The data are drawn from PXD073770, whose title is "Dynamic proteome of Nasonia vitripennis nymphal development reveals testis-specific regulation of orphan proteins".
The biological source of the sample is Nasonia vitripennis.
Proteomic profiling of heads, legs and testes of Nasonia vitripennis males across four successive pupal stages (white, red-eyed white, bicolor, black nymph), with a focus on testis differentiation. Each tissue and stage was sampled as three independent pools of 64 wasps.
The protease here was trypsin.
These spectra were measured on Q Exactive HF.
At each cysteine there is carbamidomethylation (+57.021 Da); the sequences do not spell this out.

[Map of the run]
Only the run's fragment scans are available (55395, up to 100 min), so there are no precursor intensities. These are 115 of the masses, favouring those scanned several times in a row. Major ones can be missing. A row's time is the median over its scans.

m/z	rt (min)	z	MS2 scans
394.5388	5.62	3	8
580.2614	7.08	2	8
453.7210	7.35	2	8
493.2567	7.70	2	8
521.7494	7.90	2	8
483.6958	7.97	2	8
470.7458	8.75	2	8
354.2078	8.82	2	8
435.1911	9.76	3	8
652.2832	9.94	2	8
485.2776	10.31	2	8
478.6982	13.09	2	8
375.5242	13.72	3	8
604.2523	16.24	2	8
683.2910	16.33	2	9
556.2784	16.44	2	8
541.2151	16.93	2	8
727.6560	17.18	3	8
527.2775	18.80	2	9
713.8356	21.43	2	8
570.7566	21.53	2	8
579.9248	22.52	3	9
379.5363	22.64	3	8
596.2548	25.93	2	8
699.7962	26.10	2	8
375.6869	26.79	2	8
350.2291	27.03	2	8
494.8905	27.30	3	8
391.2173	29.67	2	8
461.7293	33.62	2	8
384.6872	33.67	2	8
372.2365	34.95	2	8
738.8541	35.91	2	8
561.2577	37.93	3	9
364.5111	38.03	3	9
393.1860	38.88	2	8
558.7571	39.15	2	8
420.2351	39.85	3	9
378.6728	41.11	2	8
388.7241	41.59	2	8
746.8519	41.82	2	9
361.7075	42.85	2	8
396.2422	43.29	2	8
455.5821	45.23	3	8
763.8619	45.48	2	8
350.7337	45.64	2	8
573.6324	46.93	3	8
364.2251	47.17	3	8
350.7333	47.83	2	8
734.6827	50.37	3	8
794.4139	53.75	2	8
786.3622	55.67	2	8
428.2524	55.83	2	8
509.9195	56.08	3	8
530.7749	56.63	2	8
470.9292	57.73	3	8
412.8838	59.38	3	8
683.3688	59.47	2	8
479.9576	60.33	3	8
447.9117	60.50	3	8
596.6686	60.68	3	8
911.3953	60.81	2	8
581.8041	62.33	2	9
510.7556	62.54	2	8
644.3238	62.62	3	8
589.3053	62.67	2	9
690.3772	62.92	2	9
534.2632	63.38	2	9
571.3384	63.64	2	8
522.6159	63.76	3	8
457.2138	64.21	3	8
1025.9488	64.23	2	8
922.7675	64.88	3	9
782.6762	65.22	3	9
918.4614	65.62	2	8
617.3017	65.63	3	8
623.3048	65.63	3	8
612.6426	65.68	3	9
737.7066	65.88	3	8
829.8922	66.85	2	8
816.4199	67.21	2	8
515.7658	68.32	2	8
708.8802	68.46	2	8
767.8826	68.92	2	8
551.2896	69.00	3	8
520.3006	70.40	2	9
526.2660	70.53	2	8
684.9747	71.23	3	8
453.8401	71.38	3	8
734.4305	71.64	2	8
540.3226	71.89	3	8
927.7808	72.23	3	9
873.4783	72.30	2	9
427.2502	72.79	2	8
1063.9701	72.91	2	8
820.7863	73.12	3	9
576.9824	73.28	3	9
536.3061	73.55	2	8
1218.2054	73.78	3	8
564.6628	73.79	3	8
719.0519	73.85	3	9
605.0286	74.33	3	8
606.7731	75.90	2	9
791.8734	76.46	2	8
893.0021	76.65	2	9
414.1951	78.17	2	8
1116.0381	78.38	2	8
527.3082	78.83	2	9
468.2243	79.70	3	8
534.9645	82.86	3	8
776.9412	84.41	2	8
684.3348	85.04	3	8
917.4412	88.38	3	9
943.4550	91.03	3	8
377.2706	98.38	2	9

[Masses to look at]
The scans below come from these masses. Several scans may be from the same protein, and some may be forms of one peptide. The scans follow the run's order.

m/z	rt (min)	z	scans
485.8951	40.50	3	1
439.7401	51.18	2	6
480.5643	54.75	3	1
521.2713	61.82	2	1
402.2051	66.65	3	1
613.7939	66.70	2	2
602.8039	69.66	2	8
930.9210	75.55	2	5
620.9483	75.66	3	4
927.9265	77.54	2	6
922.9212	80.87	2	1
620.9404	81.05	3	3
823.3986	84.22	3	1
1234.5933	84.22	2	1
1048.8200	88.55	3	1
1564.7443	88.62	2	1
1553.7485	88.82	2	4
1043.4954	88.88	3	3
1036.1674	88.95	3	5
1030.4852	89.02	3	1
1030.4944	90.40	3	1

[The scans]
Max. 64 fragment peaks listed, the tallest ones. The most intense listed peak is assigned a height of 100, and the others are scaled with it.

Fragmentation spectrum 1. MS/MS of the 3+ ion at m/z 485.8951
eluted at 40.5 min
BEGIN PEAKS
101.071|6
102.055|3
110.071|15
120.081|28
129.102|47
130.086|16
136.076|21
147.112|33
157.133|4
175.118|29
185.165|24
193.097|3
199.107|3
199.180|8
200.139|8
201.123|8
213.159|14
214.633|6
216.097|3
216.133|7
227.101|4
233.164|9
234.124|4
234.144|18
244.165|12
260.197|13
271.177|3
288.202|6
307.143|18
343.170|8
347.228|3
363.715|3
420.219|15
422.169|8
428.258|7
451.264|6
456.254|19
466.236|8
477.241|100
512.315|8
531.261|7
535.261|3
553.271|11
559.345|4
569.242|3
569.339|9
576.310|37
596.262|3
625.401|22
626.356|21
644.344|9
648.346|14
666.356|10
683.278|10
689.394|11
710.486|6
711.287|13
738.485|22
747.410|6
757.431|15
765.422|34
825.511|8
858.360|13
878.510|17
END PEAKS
Peaks accounted for: 129.10 = y1-H2O | 147.11 = y1 | 120.08 = Imm-F | 626.36 = b6 | 456.25 = b4 | 307.14 = y2 | 130.09 = y1-NH3 | 683.28 = y5 | 569.34 = b5 | 343.17 = b3 | 422.17 = y3 | 428.26 = a4 | 569.24 = y4
Suggested sequence: ARDILGM(ox)NFDCK
Estimated confidence: 99%
Alternative assignments: none
Source protein: Uncharacterized protein (A0A7M7IX93)

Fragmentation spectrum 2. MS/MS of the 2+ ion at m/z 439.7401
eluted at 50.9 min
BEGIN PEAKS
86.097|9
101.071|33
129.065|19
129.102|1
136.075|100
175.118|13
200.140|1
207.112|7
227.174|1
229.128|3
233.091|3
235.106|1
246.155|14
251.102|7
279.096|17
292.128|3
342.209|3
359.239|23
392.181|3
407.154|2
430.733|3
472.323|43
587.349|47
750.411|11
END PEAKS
Peaks accounted for: 136.08 = Imm-Y | 587.35 = y5 | 472.32 = y4 | 101.07 = a2 | 359.24 = y3 | 129.07 = b2 | 279.10 = YD internal | 246.16 = y2 | 175.12 = y1 | 750.41 = y6 | 86.10 = Imm-L/I | 251.10 = YD-CO internal | 207.11 = AY-CO internal | 292.13 = b3 | 430.73 = precursor-H2O++ | 229.13 = y2-NH3 | 342.21 = y3-NH3 | 392.18 = YDL internal | 407.15 = b4 | 235.11 = AY internal | 227.17 = LL internal
Suggested sequence: GAYDLLAR
Estimated confidence: 99%
Alternative assignments: none
Source protein: Uncharacterized protein (A0A7M7IX93)

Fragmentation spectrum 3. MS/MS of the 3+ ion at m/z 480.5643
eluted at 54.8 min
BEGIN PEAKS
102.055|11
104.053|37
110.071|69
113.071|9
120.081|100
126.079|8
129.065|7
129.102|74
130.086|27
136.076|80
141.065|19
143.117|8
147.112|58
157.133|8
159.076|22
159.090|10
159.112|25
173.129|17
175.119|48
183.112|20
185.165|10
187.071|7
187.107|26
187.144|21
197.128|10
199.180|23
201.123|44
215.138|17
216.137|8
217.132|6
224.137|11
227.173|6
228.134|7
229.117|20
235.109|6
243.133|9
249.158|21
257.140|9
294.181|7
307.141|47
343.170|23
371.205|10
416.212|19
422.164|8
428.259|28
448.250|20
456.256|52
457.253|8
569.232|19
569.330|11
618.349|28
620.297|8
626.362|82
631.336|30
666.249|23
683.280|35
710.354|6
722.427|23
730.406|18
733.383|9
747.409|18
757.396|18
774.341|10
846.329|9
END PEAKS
Relative to scan 1, this peptide measures about 15.99 Da lighter. Recurring here: scan 1's b4, b5, b6, y1, y2, y3, y4 and y5.
Peaks accounted for: 120.08 = Imm-F | 626.36 = b6 | 129.10 = y1-H2O | 147.11 = y1 | 456.26 = b4 | 307.14 = y2 | 104.05 = Imm-M | 683.28 = y5 | 428.26 = a4 | 130.09 = y1-NH3 | 343.17 = b3 | 666.25 = y5-NH3 | 569.23 = y4 | 757.40 = b7 | 569.33 = b5 | 422.16 = y3
Suggested sequence: ARDILGMNFDCK
Estimated confidence: 99%
Alternative assignments: none
Source protein: Uncharacterized protein (A0A7M7IX93)

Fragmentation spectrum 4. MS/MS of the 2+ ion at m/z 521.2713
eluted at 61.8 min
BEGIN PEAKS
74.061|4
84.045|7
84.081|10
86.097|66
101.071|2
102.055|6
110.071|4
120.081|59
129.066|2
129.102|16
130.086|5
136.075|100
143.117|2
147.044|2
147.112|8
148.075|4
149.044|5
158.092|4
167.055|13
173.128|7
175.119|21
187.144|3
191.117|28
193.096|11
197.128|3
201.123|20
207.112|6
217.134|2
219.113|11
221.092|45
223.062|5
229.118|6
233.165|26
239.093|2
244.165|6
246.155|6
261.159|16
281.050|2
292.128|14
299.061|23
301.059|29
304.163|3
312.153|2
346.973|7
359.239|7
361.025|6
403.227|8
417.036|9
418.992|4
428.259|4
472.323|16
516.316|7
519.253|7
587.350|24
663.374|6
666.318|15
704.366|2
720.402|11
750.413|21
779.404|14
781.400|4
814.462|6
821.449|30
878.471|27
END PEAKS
Relative to scan 2, this peptide measures about 163.06 Da heavier. The peaks in common include that scan's y1, y2, y3, y4, y5 and y6. Shifted by that mass: scan 2's b2 to 292.13 (b3 here).
Peaks accounted for: 136.08 = Imm-Y | 86.10 = Imm-L/I | 221.09 = b2 | 821.45 = y7 | 878.47 = y8 | 587.35 = y5 | 750.41 = y6 | 175.12 = y1 | 201.12 = DL-CO internal | 472.32 = y4 | 292.13 = b3 | 193.10 = a2 | 359.24 = y3 | 229.12 = DL internal | 246.16 = y2 | 158.09 = y1-NH3 | 129.07 = GA internal | 101.07 = GA-CO internal
Suggested sequence: YGAYDLLAR
Estimated confidence: 99%
Alternative assignments: none
Source protein: Uncharacterized protein (A0A7M7IX93)

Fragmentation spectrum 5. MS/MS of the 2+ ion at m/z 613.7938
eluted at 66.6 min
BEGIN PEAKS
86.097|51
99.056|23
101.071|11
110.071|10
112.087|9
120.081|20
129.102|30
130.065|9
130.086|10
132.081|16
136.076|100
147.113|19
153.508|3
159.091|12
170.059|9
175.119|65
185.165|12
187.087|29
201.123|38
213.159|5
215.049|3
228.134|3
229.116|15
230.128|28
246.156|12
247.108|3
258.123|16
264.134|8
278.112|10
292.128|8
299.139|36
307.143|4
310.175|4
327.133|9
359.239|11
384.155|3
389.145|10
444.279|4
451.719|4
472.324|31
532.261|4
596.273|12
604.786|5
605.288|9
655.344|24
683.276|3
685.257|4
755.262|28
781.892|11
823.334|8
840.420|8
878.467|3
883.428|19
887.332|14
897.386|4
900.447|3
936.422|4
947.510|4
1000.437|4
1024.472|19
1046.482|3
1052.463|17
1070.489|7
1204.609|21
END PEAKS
Against scan 4, the neutral mass is about 185.05 Da heavier. The peaks in common include scan 4's y1, y2, y3 and y4.
Peaks accounted for: 136.08 = Imm-Y | 175.12 = y1 | 86.10 = Imm-L/I | 299.14 = a2 | 472.32 = y4 | 755.26 = b6 | 1024.47 = a9 | 883.43 = y8-NH3 | 1052.46 = b9 | 246.16 = y2 | 359.24 = y3 | 327.13 = b2 | 112.09 = Imm-R-NH3 | 292.13 = YGA internal | 604.79 = precursor-H2O++ | 532.26 = y9++ | 384.16 = b3 | 900.45 = y8 | 1046.48 = y9-NH3
Suggested sequence: YYGAYDLLAR with a sodium ion in place of a proton (+21.982 Da); the site is not settled
Estimated confidence: 90%
Alternative assignments: none
Source protein: Uncharacterized protein (A0A7M7IX93)

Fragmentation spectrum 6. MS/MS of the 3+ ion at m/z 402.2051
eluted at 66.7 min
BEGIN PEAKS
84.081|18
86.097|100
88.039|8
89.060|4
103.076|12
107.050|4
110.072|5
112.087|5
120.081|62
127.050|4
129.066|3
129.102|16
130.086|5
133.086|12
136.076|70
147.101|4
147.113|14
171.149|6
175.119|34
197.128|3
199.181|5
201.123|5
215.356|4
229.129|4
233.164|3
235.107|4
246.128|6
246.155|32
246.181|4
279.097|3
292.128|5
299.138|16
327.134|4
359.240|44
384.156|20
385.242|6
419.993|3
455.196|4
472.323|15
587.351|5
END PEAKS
Compared with scan 5, the neutral mass is about 21.98 Da lighter. The peaks in common include that scan's b2, b3, y1, y2, y3 and y4.
Peaks accounted for: 86.10 = Imm-L/I | 136.08 = Imm-Y | 359.24 = y3 | 175.12 = y1 | 246.16 = y2 | 384.16 = b3 | 299.14 = a2 | 472.32 = y4 | 88.04 = Imm-D | 587.35 = y5 | 112.09 = Imm-R-NH3 | 292.13 = YGA internal | 327.13 = b2 | 229.13 = y2-NH3 | 455.20 = b4 | 235.11 = AY internal | 279.10 = YD internal | 129.07 = GA internal
Suggested sequence: YYGAYDLLAR
Estimated confidence: 99%
Alternative assignments: none
Source protein: Uncharacterized protein (A0A7M7IX93)

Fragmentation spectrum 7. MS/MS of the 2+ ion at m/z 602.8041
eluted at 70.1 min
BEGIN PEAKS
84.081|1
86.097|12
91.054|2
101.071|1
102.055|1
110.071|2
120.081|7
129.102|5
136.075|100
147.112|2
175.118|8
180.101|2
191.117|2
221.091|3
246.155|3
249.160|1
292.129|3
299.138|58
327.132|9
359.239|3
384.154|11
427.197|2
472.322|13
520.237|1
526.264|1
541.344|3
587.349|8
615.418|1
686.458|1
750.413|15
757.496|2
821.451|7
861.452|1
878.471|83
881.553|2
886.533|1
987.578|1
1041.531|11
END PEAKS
The same neutral mass as scan 6, at another charge, but 3 min later. Shared peaks include that scan's b2, b3, y1, y2, y3, y4 and y5.
Peaks accounted for: 136.08 = Imm-Y | 878.47 = y8 | 299.14 = a2 | 750.41 = y6 | 472.32 = y4 | 86.10 = Imm-L/I | 384.15 = b3 | 1041.53 = y9 | 327.13 = b2 | 587.35 = y5 | 175.12 = y1 | 821.45 = y7 | 292.13 = YGA internal | 246.16 = y2 | 221.09 = YG internal | 359.24 = y3 | 861.45 = y8-NH3
Suggested sequence: YYGAYDLLAR
Estimated confidence: 99%
Alternative assignments: none
Source protein: Uncharacterized protein (A0A7M7IX93)

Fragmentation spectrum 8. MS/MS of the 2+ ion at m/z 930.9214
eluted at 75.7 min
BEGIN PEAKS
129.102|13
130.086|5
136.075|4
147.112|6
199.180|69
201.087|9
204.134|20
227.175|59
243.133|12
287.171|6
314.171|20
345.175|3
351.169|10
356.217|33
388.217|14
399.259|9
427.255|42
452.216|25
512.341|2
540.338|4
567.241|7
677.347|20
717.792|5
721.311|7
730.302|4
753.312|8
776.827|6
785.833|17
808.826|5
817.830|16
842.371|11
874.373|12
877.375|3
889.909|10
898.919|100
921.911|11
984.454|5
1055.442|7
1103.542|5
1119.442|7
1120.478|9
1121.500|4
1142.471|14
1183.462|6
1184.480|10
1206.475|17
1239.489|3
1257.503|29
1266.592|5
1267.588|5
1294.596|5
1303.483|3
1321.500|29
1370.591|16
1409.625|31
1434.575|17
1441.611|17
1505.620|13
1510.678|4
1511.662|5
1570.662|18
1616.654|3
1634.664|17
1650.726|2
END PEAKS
Peaks accounted for: 898.92 = precursor-CH4SO++ | 199.18 = a2 | 227.18 = b2 | 427.26 = b4 | 356.22 = b3 | 1409.63 = b12 | 1321.50 = y11 | 1257.50 = y11-CH4SO | 452.22 = y4 | 677.35 = b6 | 314.17 = LEA internal | 204.13 = y2 | 1570.66 = y14-CH4SO | 785.83 = y14-CH4SO++ | 1434.58 = y12 | 1634.66 = y14 | 817.83 = y14++ | 1370.59 = y12-CH4SO | 388.22 = y4-CH4SO | 1505.62 = y13 | 129.10 = y1-H2O | 243.13 = LE internal | 874.37 = y15++ | 921.91 = precursor-H2O++ | 842.37 = y15-CH4SO++ | 1184.48 = y10 | 351.17 = y3 | 201.09 = EA internal | 399.26 = a4 | 753.31 = y13++ | 721.31 = y13-CH4SO++ | 567.24 = y5 | 287.17 = y3-CH4SO | 147.11 = y1 | 1294.60 = b11 | 984.45 = b9 | 717.79 = y12++ | 808.83 = y14-H2O++ | 1267.59 = a11 iso1 | 130.09 = y1-NH3 | 1266.59 = a11 | 1510.68 = b13 | 540.34 = b5 | 730.30 = y6 | 136.08 = Imm-Y | 1303.48 = y11-H2O | 877.38 = y7 | 1616.65 = y14-H2O | 512.34 = a5 | 1650.73 = b15-CH4SO
Suggested sequence: ILEAIDSGYFYDTM(ox)GK and a sodium ion in place of a proton (+21.982 Da), position not fixed by the fragments
Estimated confidence: 90%
Alternative assignments: none
Source protein: Uncharacterized protein (A0A7M7IX93)

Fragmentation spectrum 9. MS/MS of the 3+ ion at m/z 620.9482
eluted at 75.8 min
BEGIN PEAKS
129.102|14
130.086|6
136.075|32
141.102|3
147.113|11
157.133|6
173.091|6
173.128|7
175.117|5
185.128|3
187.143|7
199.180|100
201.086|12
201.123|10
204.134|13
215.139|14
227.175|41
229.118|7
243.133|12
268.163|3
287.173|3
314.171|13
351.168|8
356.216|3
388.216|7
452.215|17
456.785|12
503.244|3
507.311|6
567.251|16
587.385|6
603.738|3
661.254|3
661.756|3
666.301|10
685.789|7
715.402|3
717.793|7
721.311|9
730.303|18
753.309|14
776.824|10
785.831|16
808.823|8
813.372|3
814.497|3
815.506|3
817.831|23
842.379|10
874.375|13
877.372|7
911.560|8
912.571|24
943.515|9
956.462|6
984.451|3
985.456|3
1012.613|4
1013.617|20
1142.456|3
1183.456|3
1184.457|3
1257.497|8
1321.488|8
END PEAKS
The same neutral mass as scan 8, in a different charge state and at about the same time. The peaks in common include that scan's y5, y6, y7, y11, y12++, y13++, y14++ and y15++.
Peaks accounted for: 199.18 = a2 | 227.18 = b2 | 136.08 = Imm-Y | 817.83 = y14++ | 730.30 = y6 | 452.22 = y4 | 785.83 = y14-CH4SO++ | 567.25 = y5 | 215.14 = LE-CO internal | 753.31 = y13++ | 129.10 = y1-H2O | 874.38 = y15++ | 204.13 = y2 | 314.17 = LEA internal | 201.09 = EA internal | 243.13 = LE internal | 147.11 = y1 | 666.30 = y6-CH4SO | 842.38 = y15-CH4SO++ | 721.31 = y13-CH4SO++ | 1257.50 = y11-CH4SO | 1321.49 = y11 | 808.82 = y14-H2O++ | 351.17 = y3 | 877.37 = y7 | 388.22 = y4-CH4SO | 717.79 = y12++ | 173.09 = EA-CO internal | 130.09 = y1-NH3 | 157.13 = AI-CO internal | 956.46 = a9 | 985.46 = b9 iso1 | 503.24 = y5-CH4SO | 984.45 = b9 | 661.76 = y11++ iso1 | 661.25 = y11++ | 185.13 = AI internal | 356.22 = b3 | 813.37 = y7-CH4SO
Suggested sequence: ILEAIDSGYFYDTM(ox)GK, carrying a sodium ion in place of a proton (+21.982 Da) at an undetermined site
Estimated confidence: 90%
Alternative assignments: none
Source protein: Uncharacterized protein (A0A7M7IX93)

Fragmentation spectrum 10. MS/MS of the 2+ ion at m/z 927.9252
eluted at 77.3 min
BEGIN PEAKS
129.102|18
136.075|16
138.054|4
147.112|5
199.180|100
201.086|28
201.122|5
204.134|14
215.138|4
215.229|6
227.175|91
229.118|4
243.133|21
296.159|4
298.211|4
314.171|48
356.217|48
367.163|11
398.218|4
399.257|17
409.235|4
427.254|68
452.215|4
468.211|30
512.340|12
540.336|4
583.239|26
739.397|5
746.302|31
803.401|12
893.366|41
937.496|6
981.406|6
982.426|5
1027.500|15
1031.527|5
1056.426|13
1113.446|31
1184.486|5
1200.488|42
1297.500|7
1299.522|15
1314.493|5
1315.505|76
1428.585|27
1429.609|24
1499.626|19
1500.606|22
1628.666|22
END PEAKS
Compared with scan 9, this peptide measures about 5.99 Da lighter. Shared peaks include that scan's b2, b3, y1 and y2. Moved by the same mass: scan 9's y11 to 1315.51.
Peaks accounted for: 199.18 = a2 | 227.18 = b2 | 1315.51 = y11 | 427.25 = b4 | 314.17 = LEA internal | 356.22 = b3 | 1200.49 = y10 | 893.37 = y7 | 1113.45 = y9 | 746.30 = y6 | 468.21 = y4 | 201.09 = EA internal | 1428.59 = y12 | 583.24 = y5 | 1628.67 = y14 | 243.13 = LE internal | 1499.63 = y13 | 129.10 = y1-H2O | 399.26 = a4 | 136.08 = Imm-Y | 204.13 = y2 | 1056.43 = y8 | 512.34 = a5 | 367.16 = y3 | 1297.50 = y11-H2O | 201.12 = ID-CO internal | 147.11 = y1 | 215.14 = LE-CO internal | 229.12 = ID internal | 296.16 = LEA-H2O internal | 540.34 = b5
Suggested sequence: ILEAIDSGYFYDTM(diox)GK
Estimated confidence: 90%
Alternative assignments: none
Source protein: Uncharacterized protein (A0A7M7IX93)

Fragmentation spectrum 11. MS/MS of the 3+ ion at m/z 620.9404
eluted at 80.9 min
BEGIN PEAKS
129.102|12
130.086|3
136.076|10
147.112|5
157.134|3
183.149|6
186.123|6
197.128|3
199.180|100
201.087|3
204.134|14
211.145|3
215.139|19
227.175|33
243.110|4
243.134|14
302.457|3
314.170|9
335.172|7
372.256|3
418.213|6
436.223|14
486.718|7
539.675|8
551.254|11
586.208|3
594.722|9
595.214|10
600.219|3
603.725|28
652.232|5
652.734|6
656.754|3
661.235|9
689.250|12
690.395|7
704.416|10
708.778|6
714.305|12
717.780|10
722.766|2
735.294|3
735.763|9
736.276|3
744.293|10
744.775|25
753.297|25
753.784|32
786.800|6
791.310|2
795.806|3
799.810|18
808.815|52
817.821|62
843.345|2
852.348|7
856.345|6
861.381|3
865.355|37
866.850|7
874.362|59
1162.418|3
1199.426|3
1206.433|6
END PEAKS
Peaks accounted for: nothing assigned
Suggested sequence: no peptide assigned

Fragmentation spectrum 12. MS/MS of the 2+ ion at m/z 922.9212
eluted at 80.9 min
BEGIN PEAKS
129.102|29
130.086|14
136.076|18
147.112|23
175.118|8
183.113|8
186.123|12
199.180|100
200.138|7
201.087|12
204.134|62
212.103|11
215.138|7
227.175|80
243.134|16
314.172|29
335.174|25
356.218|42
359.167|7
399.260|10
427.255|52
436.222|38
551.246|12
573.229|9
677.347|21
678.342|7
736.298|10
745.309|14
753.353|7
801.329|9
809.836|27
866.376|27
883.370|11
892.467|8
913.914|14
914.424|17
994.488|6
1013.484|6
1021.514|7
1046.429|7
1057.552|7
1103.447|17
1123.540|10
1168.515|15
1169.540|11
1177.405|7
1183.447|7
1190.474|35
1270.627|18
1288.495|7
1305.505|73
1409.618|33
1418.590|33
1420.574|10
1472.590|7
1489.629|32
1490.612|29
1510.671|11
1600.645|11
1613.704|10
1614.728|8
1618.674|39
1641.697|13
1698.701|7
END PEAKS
Peaks accounted for: nothing assigned
Suggested sequence: no confident match

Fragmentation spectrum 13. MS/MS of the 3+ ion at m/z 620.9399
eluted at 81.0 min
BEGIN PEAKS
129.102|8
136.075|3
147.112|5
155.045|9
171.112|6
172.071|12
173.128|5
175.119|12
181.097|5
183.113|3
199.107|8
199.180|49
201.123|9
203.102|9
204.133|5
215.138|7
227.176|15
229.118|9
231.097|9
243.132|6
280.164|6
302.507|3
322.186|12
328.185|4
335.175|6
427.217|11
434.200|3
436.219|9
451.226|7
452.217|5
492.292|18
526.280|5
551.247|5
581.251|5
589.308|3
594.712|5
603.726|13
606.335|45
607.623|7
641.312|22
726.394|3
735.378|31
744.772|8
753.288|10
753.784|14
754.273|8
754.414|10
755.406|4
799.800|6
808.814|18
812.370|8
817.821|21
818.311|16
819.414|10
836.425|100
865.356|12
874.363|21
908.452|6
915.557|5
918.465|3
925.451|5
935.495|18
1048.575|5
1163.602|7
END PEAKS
Relative to scan 10, this peptide measures about 5.96 Da heavier. Recurring here: scan 10's b2, y1 and y2.
Peaks accounted for: 199.18 = a2 | 817.82 = y14++ | 874.36 = y15++ | 808.81 = y14-H2O++ | 227.18 = b2 | 603.73 = y10++ | 865.36 = y15-H2O++ | 436.22 = y4 | 129.10 = y1-H2O | 335.18 = y3 | 204.13 = y2 | 147.11 = y1 | 594.71 = y10-H2O++ | 136.08 = Imm-Y
Suggested sequence: ILEAIDSGYFYDTMGK with a calcium ion in place of two protons (+37.947 Da); the site is not settled
Estimated confidence: 90%
Alternative assignments: none
Source protein: Uncharacterized protein (A0A7M7IX93)

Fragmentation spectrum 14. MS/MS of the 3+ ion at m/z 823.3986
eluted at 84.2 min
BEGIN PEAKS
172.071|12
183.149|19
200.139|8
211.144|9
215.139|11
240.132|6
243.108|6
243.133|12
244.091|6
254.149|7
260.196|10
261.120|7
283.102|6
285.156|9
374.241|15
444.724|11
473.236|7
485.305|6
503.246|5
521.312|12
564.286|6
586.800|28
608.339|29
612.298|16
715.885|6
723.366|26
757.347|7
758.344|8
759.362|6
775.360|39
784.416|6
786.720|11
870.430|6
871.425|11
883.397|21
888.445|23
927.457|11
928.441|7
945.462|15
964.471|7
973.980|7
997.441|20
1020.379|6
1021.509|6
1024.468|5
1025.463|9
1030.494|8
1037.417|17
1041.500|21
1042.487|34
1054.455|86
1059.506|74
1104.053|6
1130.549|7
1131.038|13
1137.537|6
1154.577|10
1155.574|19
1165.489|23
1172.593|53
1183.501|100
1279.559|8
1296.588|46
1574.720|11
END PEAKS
Peaks accounted for: 1183.50 = y10 | 1054.46 = y9 | 1059.51 = b10 | 1172.59 = b11 | 1296.59 = y11 | 775.36 = b7 | 1042.49 = b10-NH3 | 608.34 = y5 | 723.37 = y6 | 888.45 = b8 | 1165.49 = y10-H2O | 1041.50 = b10-H2O | 883.40 = y7 | 997.44 = y8 | 1155.57 = b11-NH3 | 612.30 = b6 | 374.24 = y3 | 945.46 = b9 | 521.31 = y4 | 172.07 = GN internal | 243.13 = IE internal | 215.14 = IE-CO internal | 927.46 = b9-H2O | 871.43 = b8-NH3 | 260.20 = y2 | 1154.58 = b11-H2O | 285.16 = GLN internal | 1279.56 = y11-NH3 | 757.35 = b7-H2O | 928.44 = b9-NH3 | 870.43 = b8-H2O
Suggested sequence: TPEGLNYLGNIIEGNCDSFNIK
Estimated confidence: 95%
Alternative assignments: none
Source protein: Uncharacterized protein (A0A7M7IX93)

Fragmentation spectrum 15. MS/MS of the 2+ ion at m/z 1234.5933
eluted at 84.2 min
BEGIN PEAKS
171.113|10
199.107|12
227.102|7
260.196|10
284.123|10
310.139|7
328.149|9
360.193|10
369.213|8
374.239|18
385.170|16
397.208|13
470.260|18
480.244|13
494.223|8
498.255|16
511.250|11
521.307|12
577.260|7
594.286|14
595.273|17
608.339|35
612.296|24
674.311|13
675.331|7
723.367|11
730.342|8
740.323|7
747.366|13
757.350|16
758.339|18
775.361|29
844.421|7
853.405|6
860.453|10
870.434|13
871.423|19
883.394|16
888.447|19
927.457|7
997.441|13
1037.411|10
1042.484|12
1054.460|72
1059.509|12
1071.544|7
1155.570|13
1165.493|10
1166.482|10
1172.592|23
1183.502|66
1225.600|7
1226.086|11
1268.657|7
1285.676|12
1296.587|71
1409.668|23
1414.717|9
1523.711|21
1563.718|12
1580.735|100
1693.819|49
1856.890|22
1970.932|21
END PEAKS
The same neutral mass as scan 14, at another charge and at about the same time. Recurring here: scan 14's y4, y5, y6, y7, y8, y9, y10 and y11.
Peaks accounted for: 1580.74 = y14 | 1054.46 = y9 | 1296.59 = y11 | 1183.50 = y10 | 1693.82 = y15 | 608.34 = y5 | 775.36 = b7 | 612.30 = b6 | 1172.59 = b11 | 1409.67 = y12 | 1856.89 = y16 | 1523.71 = y13 | 1970.93 = y17 | 871.42 = b8-NH3 | 888.45 = b8 | 470.26 = a5 | 758.34 = b7-NH3 | 374.24 = y3 | 595.27 = b6-NH3 | 498.26 = b5 | 883.39 = y7 | 385.17 = b4 | 757.35 = b7-H2O | 594.29 = b6-H2O | 997.44 = y8 | 1155.57 = b11-NH3 | 397.21 = PEGL internal | 870.43 = b8-H2O | 480.24 = b5-H2O | 747.37 = a7 | 674.31 = PEGLNY internal | 199.11 = b2 | 1059.51 = b10 | 521.31 = y4 | 1042.48 = b10-NH3 | 1563.72 = y14-NH3 | 1285.68 = b12 | 1226.09 = precursor-NH3++ | 511.25 = PEGLN internal | 723.37 = y6 | 1166.48 = y10-NH3 | 1165.49 = y10-H2O | 860.45 = a8 | 284.12 = PEG internal | 260.20 = y2 | 171.11 = a2 | 1414.72 = b13 | 328.15 = b3 | 310.14 = b3-H2O | 227.10 = PE internal | 1268.66 = b12-NH3 | 927.46 = b9-H2O
Suggested sequence: TPEGLNYLGNIIEGNCDSFNIK
Estimated confidence: 99%
Alternative assignments: none
Source protein: Uncharacterized protein (A0A7M7IX93)

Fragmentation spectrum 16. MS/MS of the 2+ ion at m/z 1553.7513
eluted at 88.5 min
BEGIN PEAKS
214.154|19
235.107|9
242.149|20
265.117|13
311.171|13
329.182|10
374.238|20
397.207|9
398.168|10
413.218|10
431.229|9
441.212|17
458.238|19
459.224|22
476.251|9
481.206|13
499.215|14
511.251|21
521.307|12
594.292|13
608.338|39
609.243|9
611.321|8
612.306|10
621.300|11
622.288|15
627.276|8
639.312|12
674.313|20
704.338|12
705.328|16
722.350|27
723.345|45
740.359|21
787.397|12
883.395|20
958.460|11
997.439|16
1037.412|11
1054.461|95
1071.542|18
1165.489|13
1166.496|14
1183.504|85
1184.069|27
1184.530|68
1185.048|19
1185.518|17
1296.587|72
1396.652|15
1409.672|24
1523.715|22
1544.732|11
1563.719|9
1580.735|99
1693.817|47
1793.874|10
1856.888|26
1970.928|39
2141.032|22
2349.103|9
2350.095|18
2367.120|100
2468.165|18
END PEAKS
Compared with scan 14, the neutral mass is about 638.31 Da heavier. Shared peaks include scan 14's y3, y4, y5, y7, y8, y9, y10 and y11.
Peaks accounted for: 2367.12 = y21 | 1580.74 = y14 | 1054.46 = y9 | 1183.50 = y10 | 1296.59 = y11 | 1693.82 = y15 | 1970.93 = y17 | 608.34 = y5 | 1184.07 = y21++ | 722.35 = b6-H2O | 1856.89 = y16 | 1409.67 = y12 | 2141.03 = y19 | 1523.72 = y13 | 459.22 = b4-NH3 | 511.25 = ISFY internal | 740.36 = b6 | 883.40 = y7 | 242.15 = b2 | 374.24 = y3 | 674.31 = PEGLNY internal | 214.15 = a2 | 458.24 = b4-H2O | 2468.17 = y22 | 2350.10 = y21-NH3 | 997.44 = y8 | 622.29 = b5-NH3 | 1396.65 = b12-NH3 | 1166.50 = y10-H2O iso1 | 499.22 = SFYT internal | 1165.49 = y10-H2O | 311.17 = b3-H2O | 265.12 = YT internal | 639.31 = b5 | 521.31 = y4 | 1544.73 = precursor-H2O++ | 621.30 = b5-H2O | 398.17 = SFY internal | 1793.87 = b16-NH3 | 329.18 = b3 | 1563.72 = y14-NH3 | 235.11 = SF internal | 2349.10 = y21-H2O | 397.21 = PEGL internal | 476.25 = b4 | 611.32 = a5
Suggested sequence: QISFYTPEGLNYLGNIIEGNCDSFNIK
Estimated confidence: 99%
Alternative assignments: none
Source protein: Uncharacterized protein (A0A7M7IX93)

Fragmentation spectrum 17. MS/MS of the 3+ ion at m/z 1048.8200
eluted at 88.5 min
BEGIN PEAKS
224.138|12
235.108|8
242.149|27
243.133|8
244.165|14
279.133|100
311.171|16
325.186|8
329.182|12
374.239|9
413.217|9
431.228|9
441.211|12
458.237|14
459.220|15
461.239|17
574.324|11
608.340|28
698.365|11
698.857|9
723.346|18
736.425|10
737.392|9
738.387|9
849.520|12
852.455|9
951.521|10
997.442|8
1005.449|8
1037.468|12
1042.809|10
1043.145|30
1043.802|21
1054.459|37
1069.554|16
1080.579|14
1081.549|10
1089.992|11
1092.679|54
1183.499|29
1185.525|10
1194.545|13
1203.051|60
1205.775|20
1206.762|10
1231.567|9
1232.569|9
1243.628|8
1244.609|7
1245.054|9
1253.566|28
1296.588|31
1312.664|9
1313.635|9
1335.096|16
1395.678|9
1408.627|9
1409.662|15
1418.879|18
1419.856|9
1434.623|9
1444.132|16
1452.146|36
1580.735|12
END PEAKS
Compared with scan 16, this peptide measures about 37.95 Da heavier. The peaks in common include scan 16's y3, y5, y8, y9, y10, y11, y12 and y14. Moved by the same mass, divided by the ion's charge: that scan's y21++ to 1203.05.
Peaks accounted for: 1203.05 = y21++ | 1054.46 = y9 | 1452.15 = y25++ | 1296.59 = y11 | 1043.15 = precursor-NH3+++ | 1183.50 = y10 | 608.34 = y5 | 1253.57 = y22++ | 242.15 = b2 | 1335.10 = y23++ | 311.17 = b3-H2O | 1409.66 = y12 | 459.22 = b4-NH3 | 458.24 = b4-H2O | 1580.74 = y14 | 224.14 = b2-H2O | 329.18 = b3 | 1042.81 = precursor-H2O+++ | 1408.63 = y24++ | 374.24 = y3 | 1245.05 = y22-NH3++ | 243.13 = IE internal | 997.44 = y8 | 235.11 = SF internal
Suggested sequence: QISFYTPEGLNYLGNIIEGNCDSFNIK + a potassium ion in place of a proton (+37.956 Da) (site open)
Estimated confidence: 90%
Alternative assignments: none
Source protein: Uncharacterized protein (A0A7M7IX93)

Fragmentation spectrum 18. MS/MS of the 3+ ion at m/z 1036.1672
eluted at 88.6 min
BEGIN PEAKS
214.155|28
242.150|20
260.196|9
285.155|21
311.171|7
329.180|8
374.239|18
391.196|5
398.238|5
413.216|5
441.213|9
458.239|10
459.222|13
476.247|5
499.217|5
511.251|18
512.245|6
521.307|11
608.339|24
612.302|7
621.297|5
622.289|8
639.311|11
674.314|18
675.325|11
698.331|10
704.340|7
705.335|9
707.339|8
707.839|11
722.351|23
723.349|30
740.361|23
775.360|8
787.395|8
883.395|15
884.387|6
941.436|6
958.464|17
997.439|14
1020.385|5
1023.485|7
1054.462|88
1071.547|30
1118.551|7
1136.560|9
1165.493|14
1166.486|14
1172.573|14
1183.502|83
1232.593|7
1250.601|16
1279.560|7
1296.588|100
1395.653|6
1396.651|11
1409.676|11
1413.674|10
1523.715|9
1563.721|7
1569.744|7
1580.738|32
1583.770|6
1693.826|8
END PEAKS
The same neutral mass as scan 16, at another charge and at about the same time. The peaks in common include scan 16's y8, y9, y10, y11, y12, y13, y14 and y15.
Peaks accounted for: 1296.59 = y11 | 1054.46 = y9 | 1183.50 = y10 | 1580.74 = y14 | 214.16 = a2 | 608.34 = y5 | 740.36 = b6 | 722.35 = b6-H2O | 285.16 = GLN internal | 242.15 = b2 | 674.31 = PEGLNY internal | 511.25 = ISFY internal | 374.24 = y3 | 1250.60 = b11 | 883.40 = y7 | 1166.49 = y10-NH3 | 1165.49 = y10-H2O | 997.44 = y8 | 459.22 = b4-NH3 | 521.31 = y4 | 639.31 = b5 | 1409.68 = y12 | 1396.65 = b12-NH3 | 458.24 = b4-H2O | 1413.67 = b12 | 260.20 = y2 | 1523.72 = y13 | 1136.56 = b10 | 705.34 = y12++ | 1693.83 = y15 | 622.29 = b5-NH3 | 329.18 = b3 | 1563.72 = y14-NH3 | 1279.56 = y11-NH3 | 311.17 = b3-H2O | 1023.49 = b9 | 1118.55 = b10-H2O | 1232.59 = b11-H2O | 1395.65 = b12-H2O | 1583.77 = b14 | 621.30 = b5-H2O | 499.22 = y8++ | 476.25 = b4 | 391.20 = LNY internal | 398.24 = LGNI internal
Suggested sequence: QISFYTPEGLNYLGNIIEGNCDSFNIK
Estimated confidence: 99%
Alternative assignments: none
Source protein: Uncharacterized protein (A0A7M7IX93)

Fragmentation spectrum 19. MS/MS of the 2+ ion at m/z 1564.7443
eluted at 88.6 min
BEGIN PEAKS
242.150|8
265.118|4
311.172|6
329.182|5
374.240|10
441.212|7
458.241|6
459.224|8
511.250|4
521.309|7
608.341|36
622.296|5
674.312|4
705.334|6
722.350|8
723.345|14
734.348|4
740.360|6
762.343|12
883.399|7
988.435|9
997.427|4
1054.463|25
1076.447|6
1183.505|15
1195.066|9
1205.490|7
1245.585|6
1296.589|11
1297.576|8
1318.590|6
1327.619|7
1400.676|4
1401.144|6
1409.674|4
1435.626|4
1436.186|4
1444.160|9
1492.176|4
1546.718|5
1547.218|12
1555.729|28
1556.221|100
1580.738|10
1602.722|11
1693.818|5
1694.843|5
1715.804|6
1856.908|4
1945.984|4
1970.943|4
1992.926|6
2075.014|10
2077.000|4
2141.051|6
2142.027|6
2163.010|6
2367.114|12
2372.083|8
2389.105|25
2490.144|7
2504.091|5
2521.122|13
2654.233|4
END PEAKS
Relative to scan 16, this peptide measures about 21.99 Da heavier. Recurring here: scan 16's y10, y11, y12, y14, y15, y16, y17 and y19. Shifted by that mass, divided by the ion's charge: that scan's y21 to 2389.11, y21++ to 1195.07, y22 to 2490.14.
Peaks accounted for: 1556.22 = precursor-NH3++ | 608.34 = y5 | 1555.73 = precursor-H2O++ | 1054.46 = y9 | 2389.11 = y21 | 1183.51 = y10 | 723.35 = b6-NH3 | 2521.12 = b22 | 1296.59 = y11 | 1580.74 = y14 | 2075.01 = b18 | 374.24 = y3 | 988.44 = b8 | 1444.16 = y25++ | 1195.07 = y21++ | 722.35 = b6-H2O | 2372.08 = y21-NH3 | 459.22 = b4-NH3 | 242.15 = b2 | 521.31 = y4 | 2490.14 = y22 | 883.40 = y7 | 1318.59 = y23-NH3++ | 1245.59 = y22++ | 458.24 = b4-H2O | 311.17 = b3-H2O | 740.36 = b6 | 2141.05 = y19 | 622.30 = b5-NH3 | 329.18 = b3 | 1693.82 = y15 | 2504.09 = b22-NH3 | 265.12 = YT internal | 1492.18 = y26-NH3++ | 997.43 = y8 | 1856.91 = y16 | 1409.67 = y12 | 1970.94 = y17 | 1945.98 = b17
Suggested sequence: QISFYTPEGLNYLGNIIEGNCDSFNIK, carrying a sodium ion in place of a proton (+21.982 Da) at an undetermined site
Estimated confidence: 90%
Alternative assignments: none
Source protein: Uncharacterized protein (A0A7M7IX93)

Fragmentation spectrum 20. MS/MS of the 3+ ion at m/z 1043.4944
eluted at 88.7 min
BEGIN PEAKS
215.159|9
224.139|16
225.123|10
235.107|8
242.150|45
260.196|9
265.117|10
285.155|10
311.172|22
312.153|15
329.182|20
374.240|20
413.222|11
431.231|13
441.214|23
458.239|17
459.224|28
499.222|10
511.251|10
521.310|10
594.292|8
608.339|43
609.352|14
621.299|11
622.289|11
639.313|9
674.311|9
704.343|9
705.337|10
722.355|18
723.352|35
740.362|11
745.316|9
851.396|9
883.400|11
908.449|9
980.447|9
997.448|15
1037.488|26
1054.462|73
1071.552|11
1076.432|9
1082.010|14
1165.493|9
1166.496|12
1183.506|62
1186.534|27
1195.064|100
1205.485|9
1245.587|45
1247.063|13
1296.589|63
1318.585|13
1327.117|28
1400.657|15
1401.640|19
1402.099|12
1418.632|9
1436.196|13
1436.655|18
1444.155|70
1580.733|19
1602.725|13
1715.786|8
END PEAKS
Same neutral mass and time as scan 19, whose y8, y9, y10, y11, y14, y21++, y22++ and y25++ recur. So this is probably the same peptide, though this scan can't settle it alone.
Peaks accounted for: nothing assigned
Suggested sequence: none found

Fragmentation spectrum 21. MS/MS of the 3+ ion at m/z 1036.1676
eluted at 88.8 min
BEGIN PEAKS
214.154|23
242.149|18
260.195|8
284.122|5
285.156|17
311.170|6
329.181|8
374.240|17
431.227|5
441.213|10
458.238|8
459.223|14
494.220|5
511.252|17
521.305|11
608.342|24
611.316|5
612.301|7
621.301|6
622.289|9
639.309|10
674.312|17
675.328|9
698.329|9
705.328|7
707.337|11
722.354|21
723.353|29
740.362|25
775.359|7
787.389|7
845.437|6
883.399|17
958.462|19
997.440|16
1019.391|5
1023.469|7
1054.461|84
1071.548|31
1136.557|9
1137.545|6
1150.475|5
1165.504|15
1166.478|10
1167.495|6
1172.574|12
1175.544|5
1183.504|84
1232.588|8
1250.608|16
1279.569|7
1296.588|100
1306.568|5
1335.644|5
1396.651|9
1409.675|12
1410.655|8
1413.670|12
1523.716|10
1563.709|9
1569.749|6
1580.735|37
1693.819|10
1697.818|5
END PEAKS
The same precursor as scan 18 and at about the same time. Shared peaks include that scan's y8, y9, y10, y11, y12, y13, y14 and y15.
Peaks accounted for: 1296.59 = y11 | 1183.50 = y10 | 1054.46 = y9 | 1580.74 = y14 | 740.36 = b6 | 608.34 = y5 | 214.15 = a2 | 722.35 = b6-H2O | 242.15 = b2 | 374.24 = y3 | 285.16 = GLN internal | 674.31 = PEGLNY internal | 883.40 = y7 | 511.25 = ISFY internal | 997.44 = y8 | 1250.61 = b11 | 1165.50 = y10-H2O | 459.22 = b4-NH3 | 1409.68 = y12 | 1413.67 = b12 | 521.31 = y4 | 1693.82 = y15 | 1523.72 = y13 | 639.31 = b5 | 1166.48 = y10-NH3 | 1396.65 = b12-NH3 | 1563.71 = y14-NH3 | 1136.56 = b10 | 622.29 = b5-NH3 | 458.24 = b4-H2O | 329.18 = b3 | 260.20 = y2 | 1232.59 = b11-H2O | 1279.57 = y11-NH3 | 1023.47 = b9 | 311.17 = b3-H2O | 621.30 = b5-H2O | 1697.82 = b15 | 611.32 = a5 | 284.12 = PEG internal | 1175.54 = y21-NH3++
Suggested sequence: QISFYTPEGLNYLGNIIEGNCDSFNIK
Estimated confidence: 99%
Alternative assignments: none
Source protein: Uncharacterized protein (A0A7M7IX93)

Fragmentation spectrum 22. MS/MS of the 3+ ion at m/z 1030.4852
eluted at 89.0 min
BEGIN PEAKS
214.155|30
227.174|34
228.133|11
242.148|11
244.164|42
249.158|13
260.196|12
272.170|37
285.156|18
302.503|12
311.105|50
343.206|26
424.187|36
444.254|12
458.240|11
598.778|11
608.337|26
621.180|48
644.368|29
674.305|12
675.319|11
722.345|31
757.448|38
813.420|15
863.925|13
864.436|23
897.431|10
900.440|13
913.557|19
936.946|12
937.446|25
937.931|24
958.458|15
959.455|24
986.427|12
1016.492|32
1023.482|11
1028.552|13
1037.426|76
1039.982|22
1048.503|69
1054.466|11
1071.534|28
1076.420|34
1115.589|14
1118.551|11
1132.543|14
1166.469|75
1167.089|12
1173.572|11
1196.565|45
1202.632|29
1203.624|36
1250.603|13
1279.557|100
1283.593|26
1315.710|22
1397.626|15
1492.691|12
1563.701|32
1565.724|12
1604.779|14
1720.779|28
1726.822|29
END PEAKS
Relative to scan 18, the neutral mass is about 17.05 Da lighter. The peaks in common include scan 18's y2, y5 and y9.
Peaks accounted for: 1279.56 = y11-NH3 | 1037.43 = y9-NH3 | 1166.47 = y10-NH3 | 1563.70 = y14-NH3 | 608.34 = y5 | 285.16 = GLN internal | 1492.69 = b13-NH3 | 260.20 = y2 | 1054.47 = y9
Suggested sequence: (pyro)-QISFYTPEGLNYLGNIIEGNCDSFNIK
Estimated confidence: 55%
Alternative assignments: PKSSESEEGLNAKEENATLEQAYDNHAK [5%]
Source protein: Uncharacterized protein (A0A7M7IX93), if the peptide is right

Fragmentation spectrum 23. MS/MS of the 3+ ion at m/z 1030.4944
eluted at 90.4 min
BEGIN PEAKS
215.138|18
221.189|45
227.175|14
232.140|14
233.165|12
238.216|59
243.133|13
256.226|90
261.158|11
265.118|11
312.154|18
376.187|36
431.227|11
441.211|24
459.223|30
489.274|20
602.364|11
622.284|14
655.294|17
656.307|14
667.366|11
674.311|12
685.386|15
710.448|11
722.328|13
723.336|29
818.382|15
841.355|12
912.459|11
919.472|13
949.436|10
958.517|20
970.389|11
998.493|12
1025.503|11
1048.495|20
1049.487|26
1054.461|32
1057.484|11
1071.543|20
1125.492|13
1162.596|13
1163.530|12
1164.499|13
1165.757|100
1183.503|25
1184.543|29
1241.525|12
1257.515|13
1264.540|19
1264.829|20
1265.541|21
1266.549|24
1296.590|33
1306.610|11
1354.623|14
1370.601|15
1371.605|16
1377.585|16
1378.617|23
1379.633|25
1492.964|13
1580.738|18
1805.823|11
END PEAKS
Compared with scan 18, the neutral mass is about 17.02 Da lighter. Shared peaks include scan 18's y9, y10, y11 and y14. Shifted by that mass: scan 18's b3 to 312.15, b4 to 459.22, b5 to 622.28, b6 to 723.34.
Peaks accounted for: 1296.59 = y11 | 1054.46 = y9 | 459.22 = b4 | 723.34 = b6 | 1183.50 = y10 | 441.21 = b4-H2O | 1378.62 = b12-H2O | 1580.74 = y14 | 312.15 = b3 | 622.28 = b5 | 674.31 = PEGLNY internal | 261.16 = y4++ | 431.23 = a4 | 949.44 = b8
Suggested sequence: (pyro)-QISFYTPEGLNYLGNIIEGNCDSFNIK
Estimated confidence: 90%
Alternative assignments: none
Source protein: Uncharacterized protein (A0A7M7IX93)

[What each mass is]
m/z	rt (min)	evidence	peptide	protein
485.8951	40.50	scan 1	ARDILGM(ox)NFDCK	Uncharacterized protein (A0A7M7IX93)
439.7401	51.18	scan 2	GAYDLLAR	Uncharacterized protein (A0A7M7IX93)
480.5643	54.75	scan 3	ARDILGMNFDCK	Uncharacterized protein (A0A7M7IX93)
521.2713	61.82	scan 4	YGAYDLLAR	Uncharacterized protein (A0A7M7IX93)
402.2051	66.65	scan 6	YYGAYDLLAR	Uncharacterized protein (A0A7M7IX93)
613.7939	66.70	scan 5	YYGAYDLLAR + a sodium ion in place of a proton (+21.982 Da) (site open)	Uncharacterized protein (A0A7M7IX93)
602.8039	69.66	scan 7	YYGAYDLLAR	Uncharacterized protein (A0A7M7IX93)
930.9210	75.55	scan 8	ILEAIDSGYFYDTM(ox)GK plus a sodium ion in place of a proton (+21.982 Da), site not determined	Uncharacterized protein (A0A7M7IX93)
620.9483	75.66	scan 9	ILEAIDSGYFYDTM(ox)GK and a sodium ion in place of a proton (+21.982 Da), position not fixed by the fragments	Uncharacterized protein (A0A7M7IX93)
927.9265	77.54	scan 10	ILEAIDSGYFYDTM(diox)GK	Uncharacterized protein (A0A7M7IX93)
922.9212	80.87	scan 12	not assigned	-
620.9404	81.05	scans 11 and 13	ILEAIDSGYFYDTMGK with a calcium ion in place of two protons (+37.947 Da); the site is not settled	Uncharacterized protein (A0A7M7IX93)
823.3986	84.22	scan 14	TPEGLNYLGNIIEGNCDSFNIK	Uncharacterized protein (A0A7M7IX93)
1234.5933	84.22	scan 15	TPEGLNYLGNIIEGNCDSFNIK	Uncharacterized protein (A0A7M7IX93)
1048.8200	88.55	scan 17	QISFYTPEGLNYLGNIIEGNCDSFNIK, carrying a potassium ion in place of a proton (+37.956 Da) at an undetermined site	Uncharacterized protein (A0A7M7IX93)
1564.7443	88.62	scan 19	QISFYTPEGLNYLGNIIEGNCDSFNIK, carrying a sodium ion in place of a proton (+21.982 Da) at an undetermined site	Uncharacterized protein (A0A7M7IX93)
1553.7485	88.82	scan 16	QISFYTPEGLNYLGNIIEGNCDSFNIK	Uncharacterized protein (A0A7M7IX93)
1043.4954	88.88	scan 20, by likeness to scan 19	QISFYTPEGLNYLGNIIEGNCDSFNIK with a sodium ion in place of a proton (+21.982 Da) (unlocalised)	Uncharacterized protein (A0A7M7IX93)
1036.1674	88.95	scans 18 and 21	QISFYTPEGLNYLGNIIEGNCDSFNIK	Uncharacterized protein (A0A7M7IX93)
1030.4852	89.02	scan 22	(pyro)-QISFYTPEGLNYLGNIIEGNCDSFNIK (uncertain)	Uncharacterized protein (A0A7M7IX93), if the peptide is right
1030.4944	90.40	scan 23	(pyro)-QISFYTPEGLNYLGNIIEGNCDSFNIK	Uncharacterized protein (A0A7M7IX93)

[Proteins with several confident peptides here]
- Scans 1, 2, 3, 4, 5, 6, 7, 8, 9, 10, 13, 14, 15, 16, 17, 18, 19, 21 and 23: 7 peptides of Uncharacterized protein (A0A7M7IX93). These scans cover residues 346-408 of its 698 residues. Scan 22 may belong here too.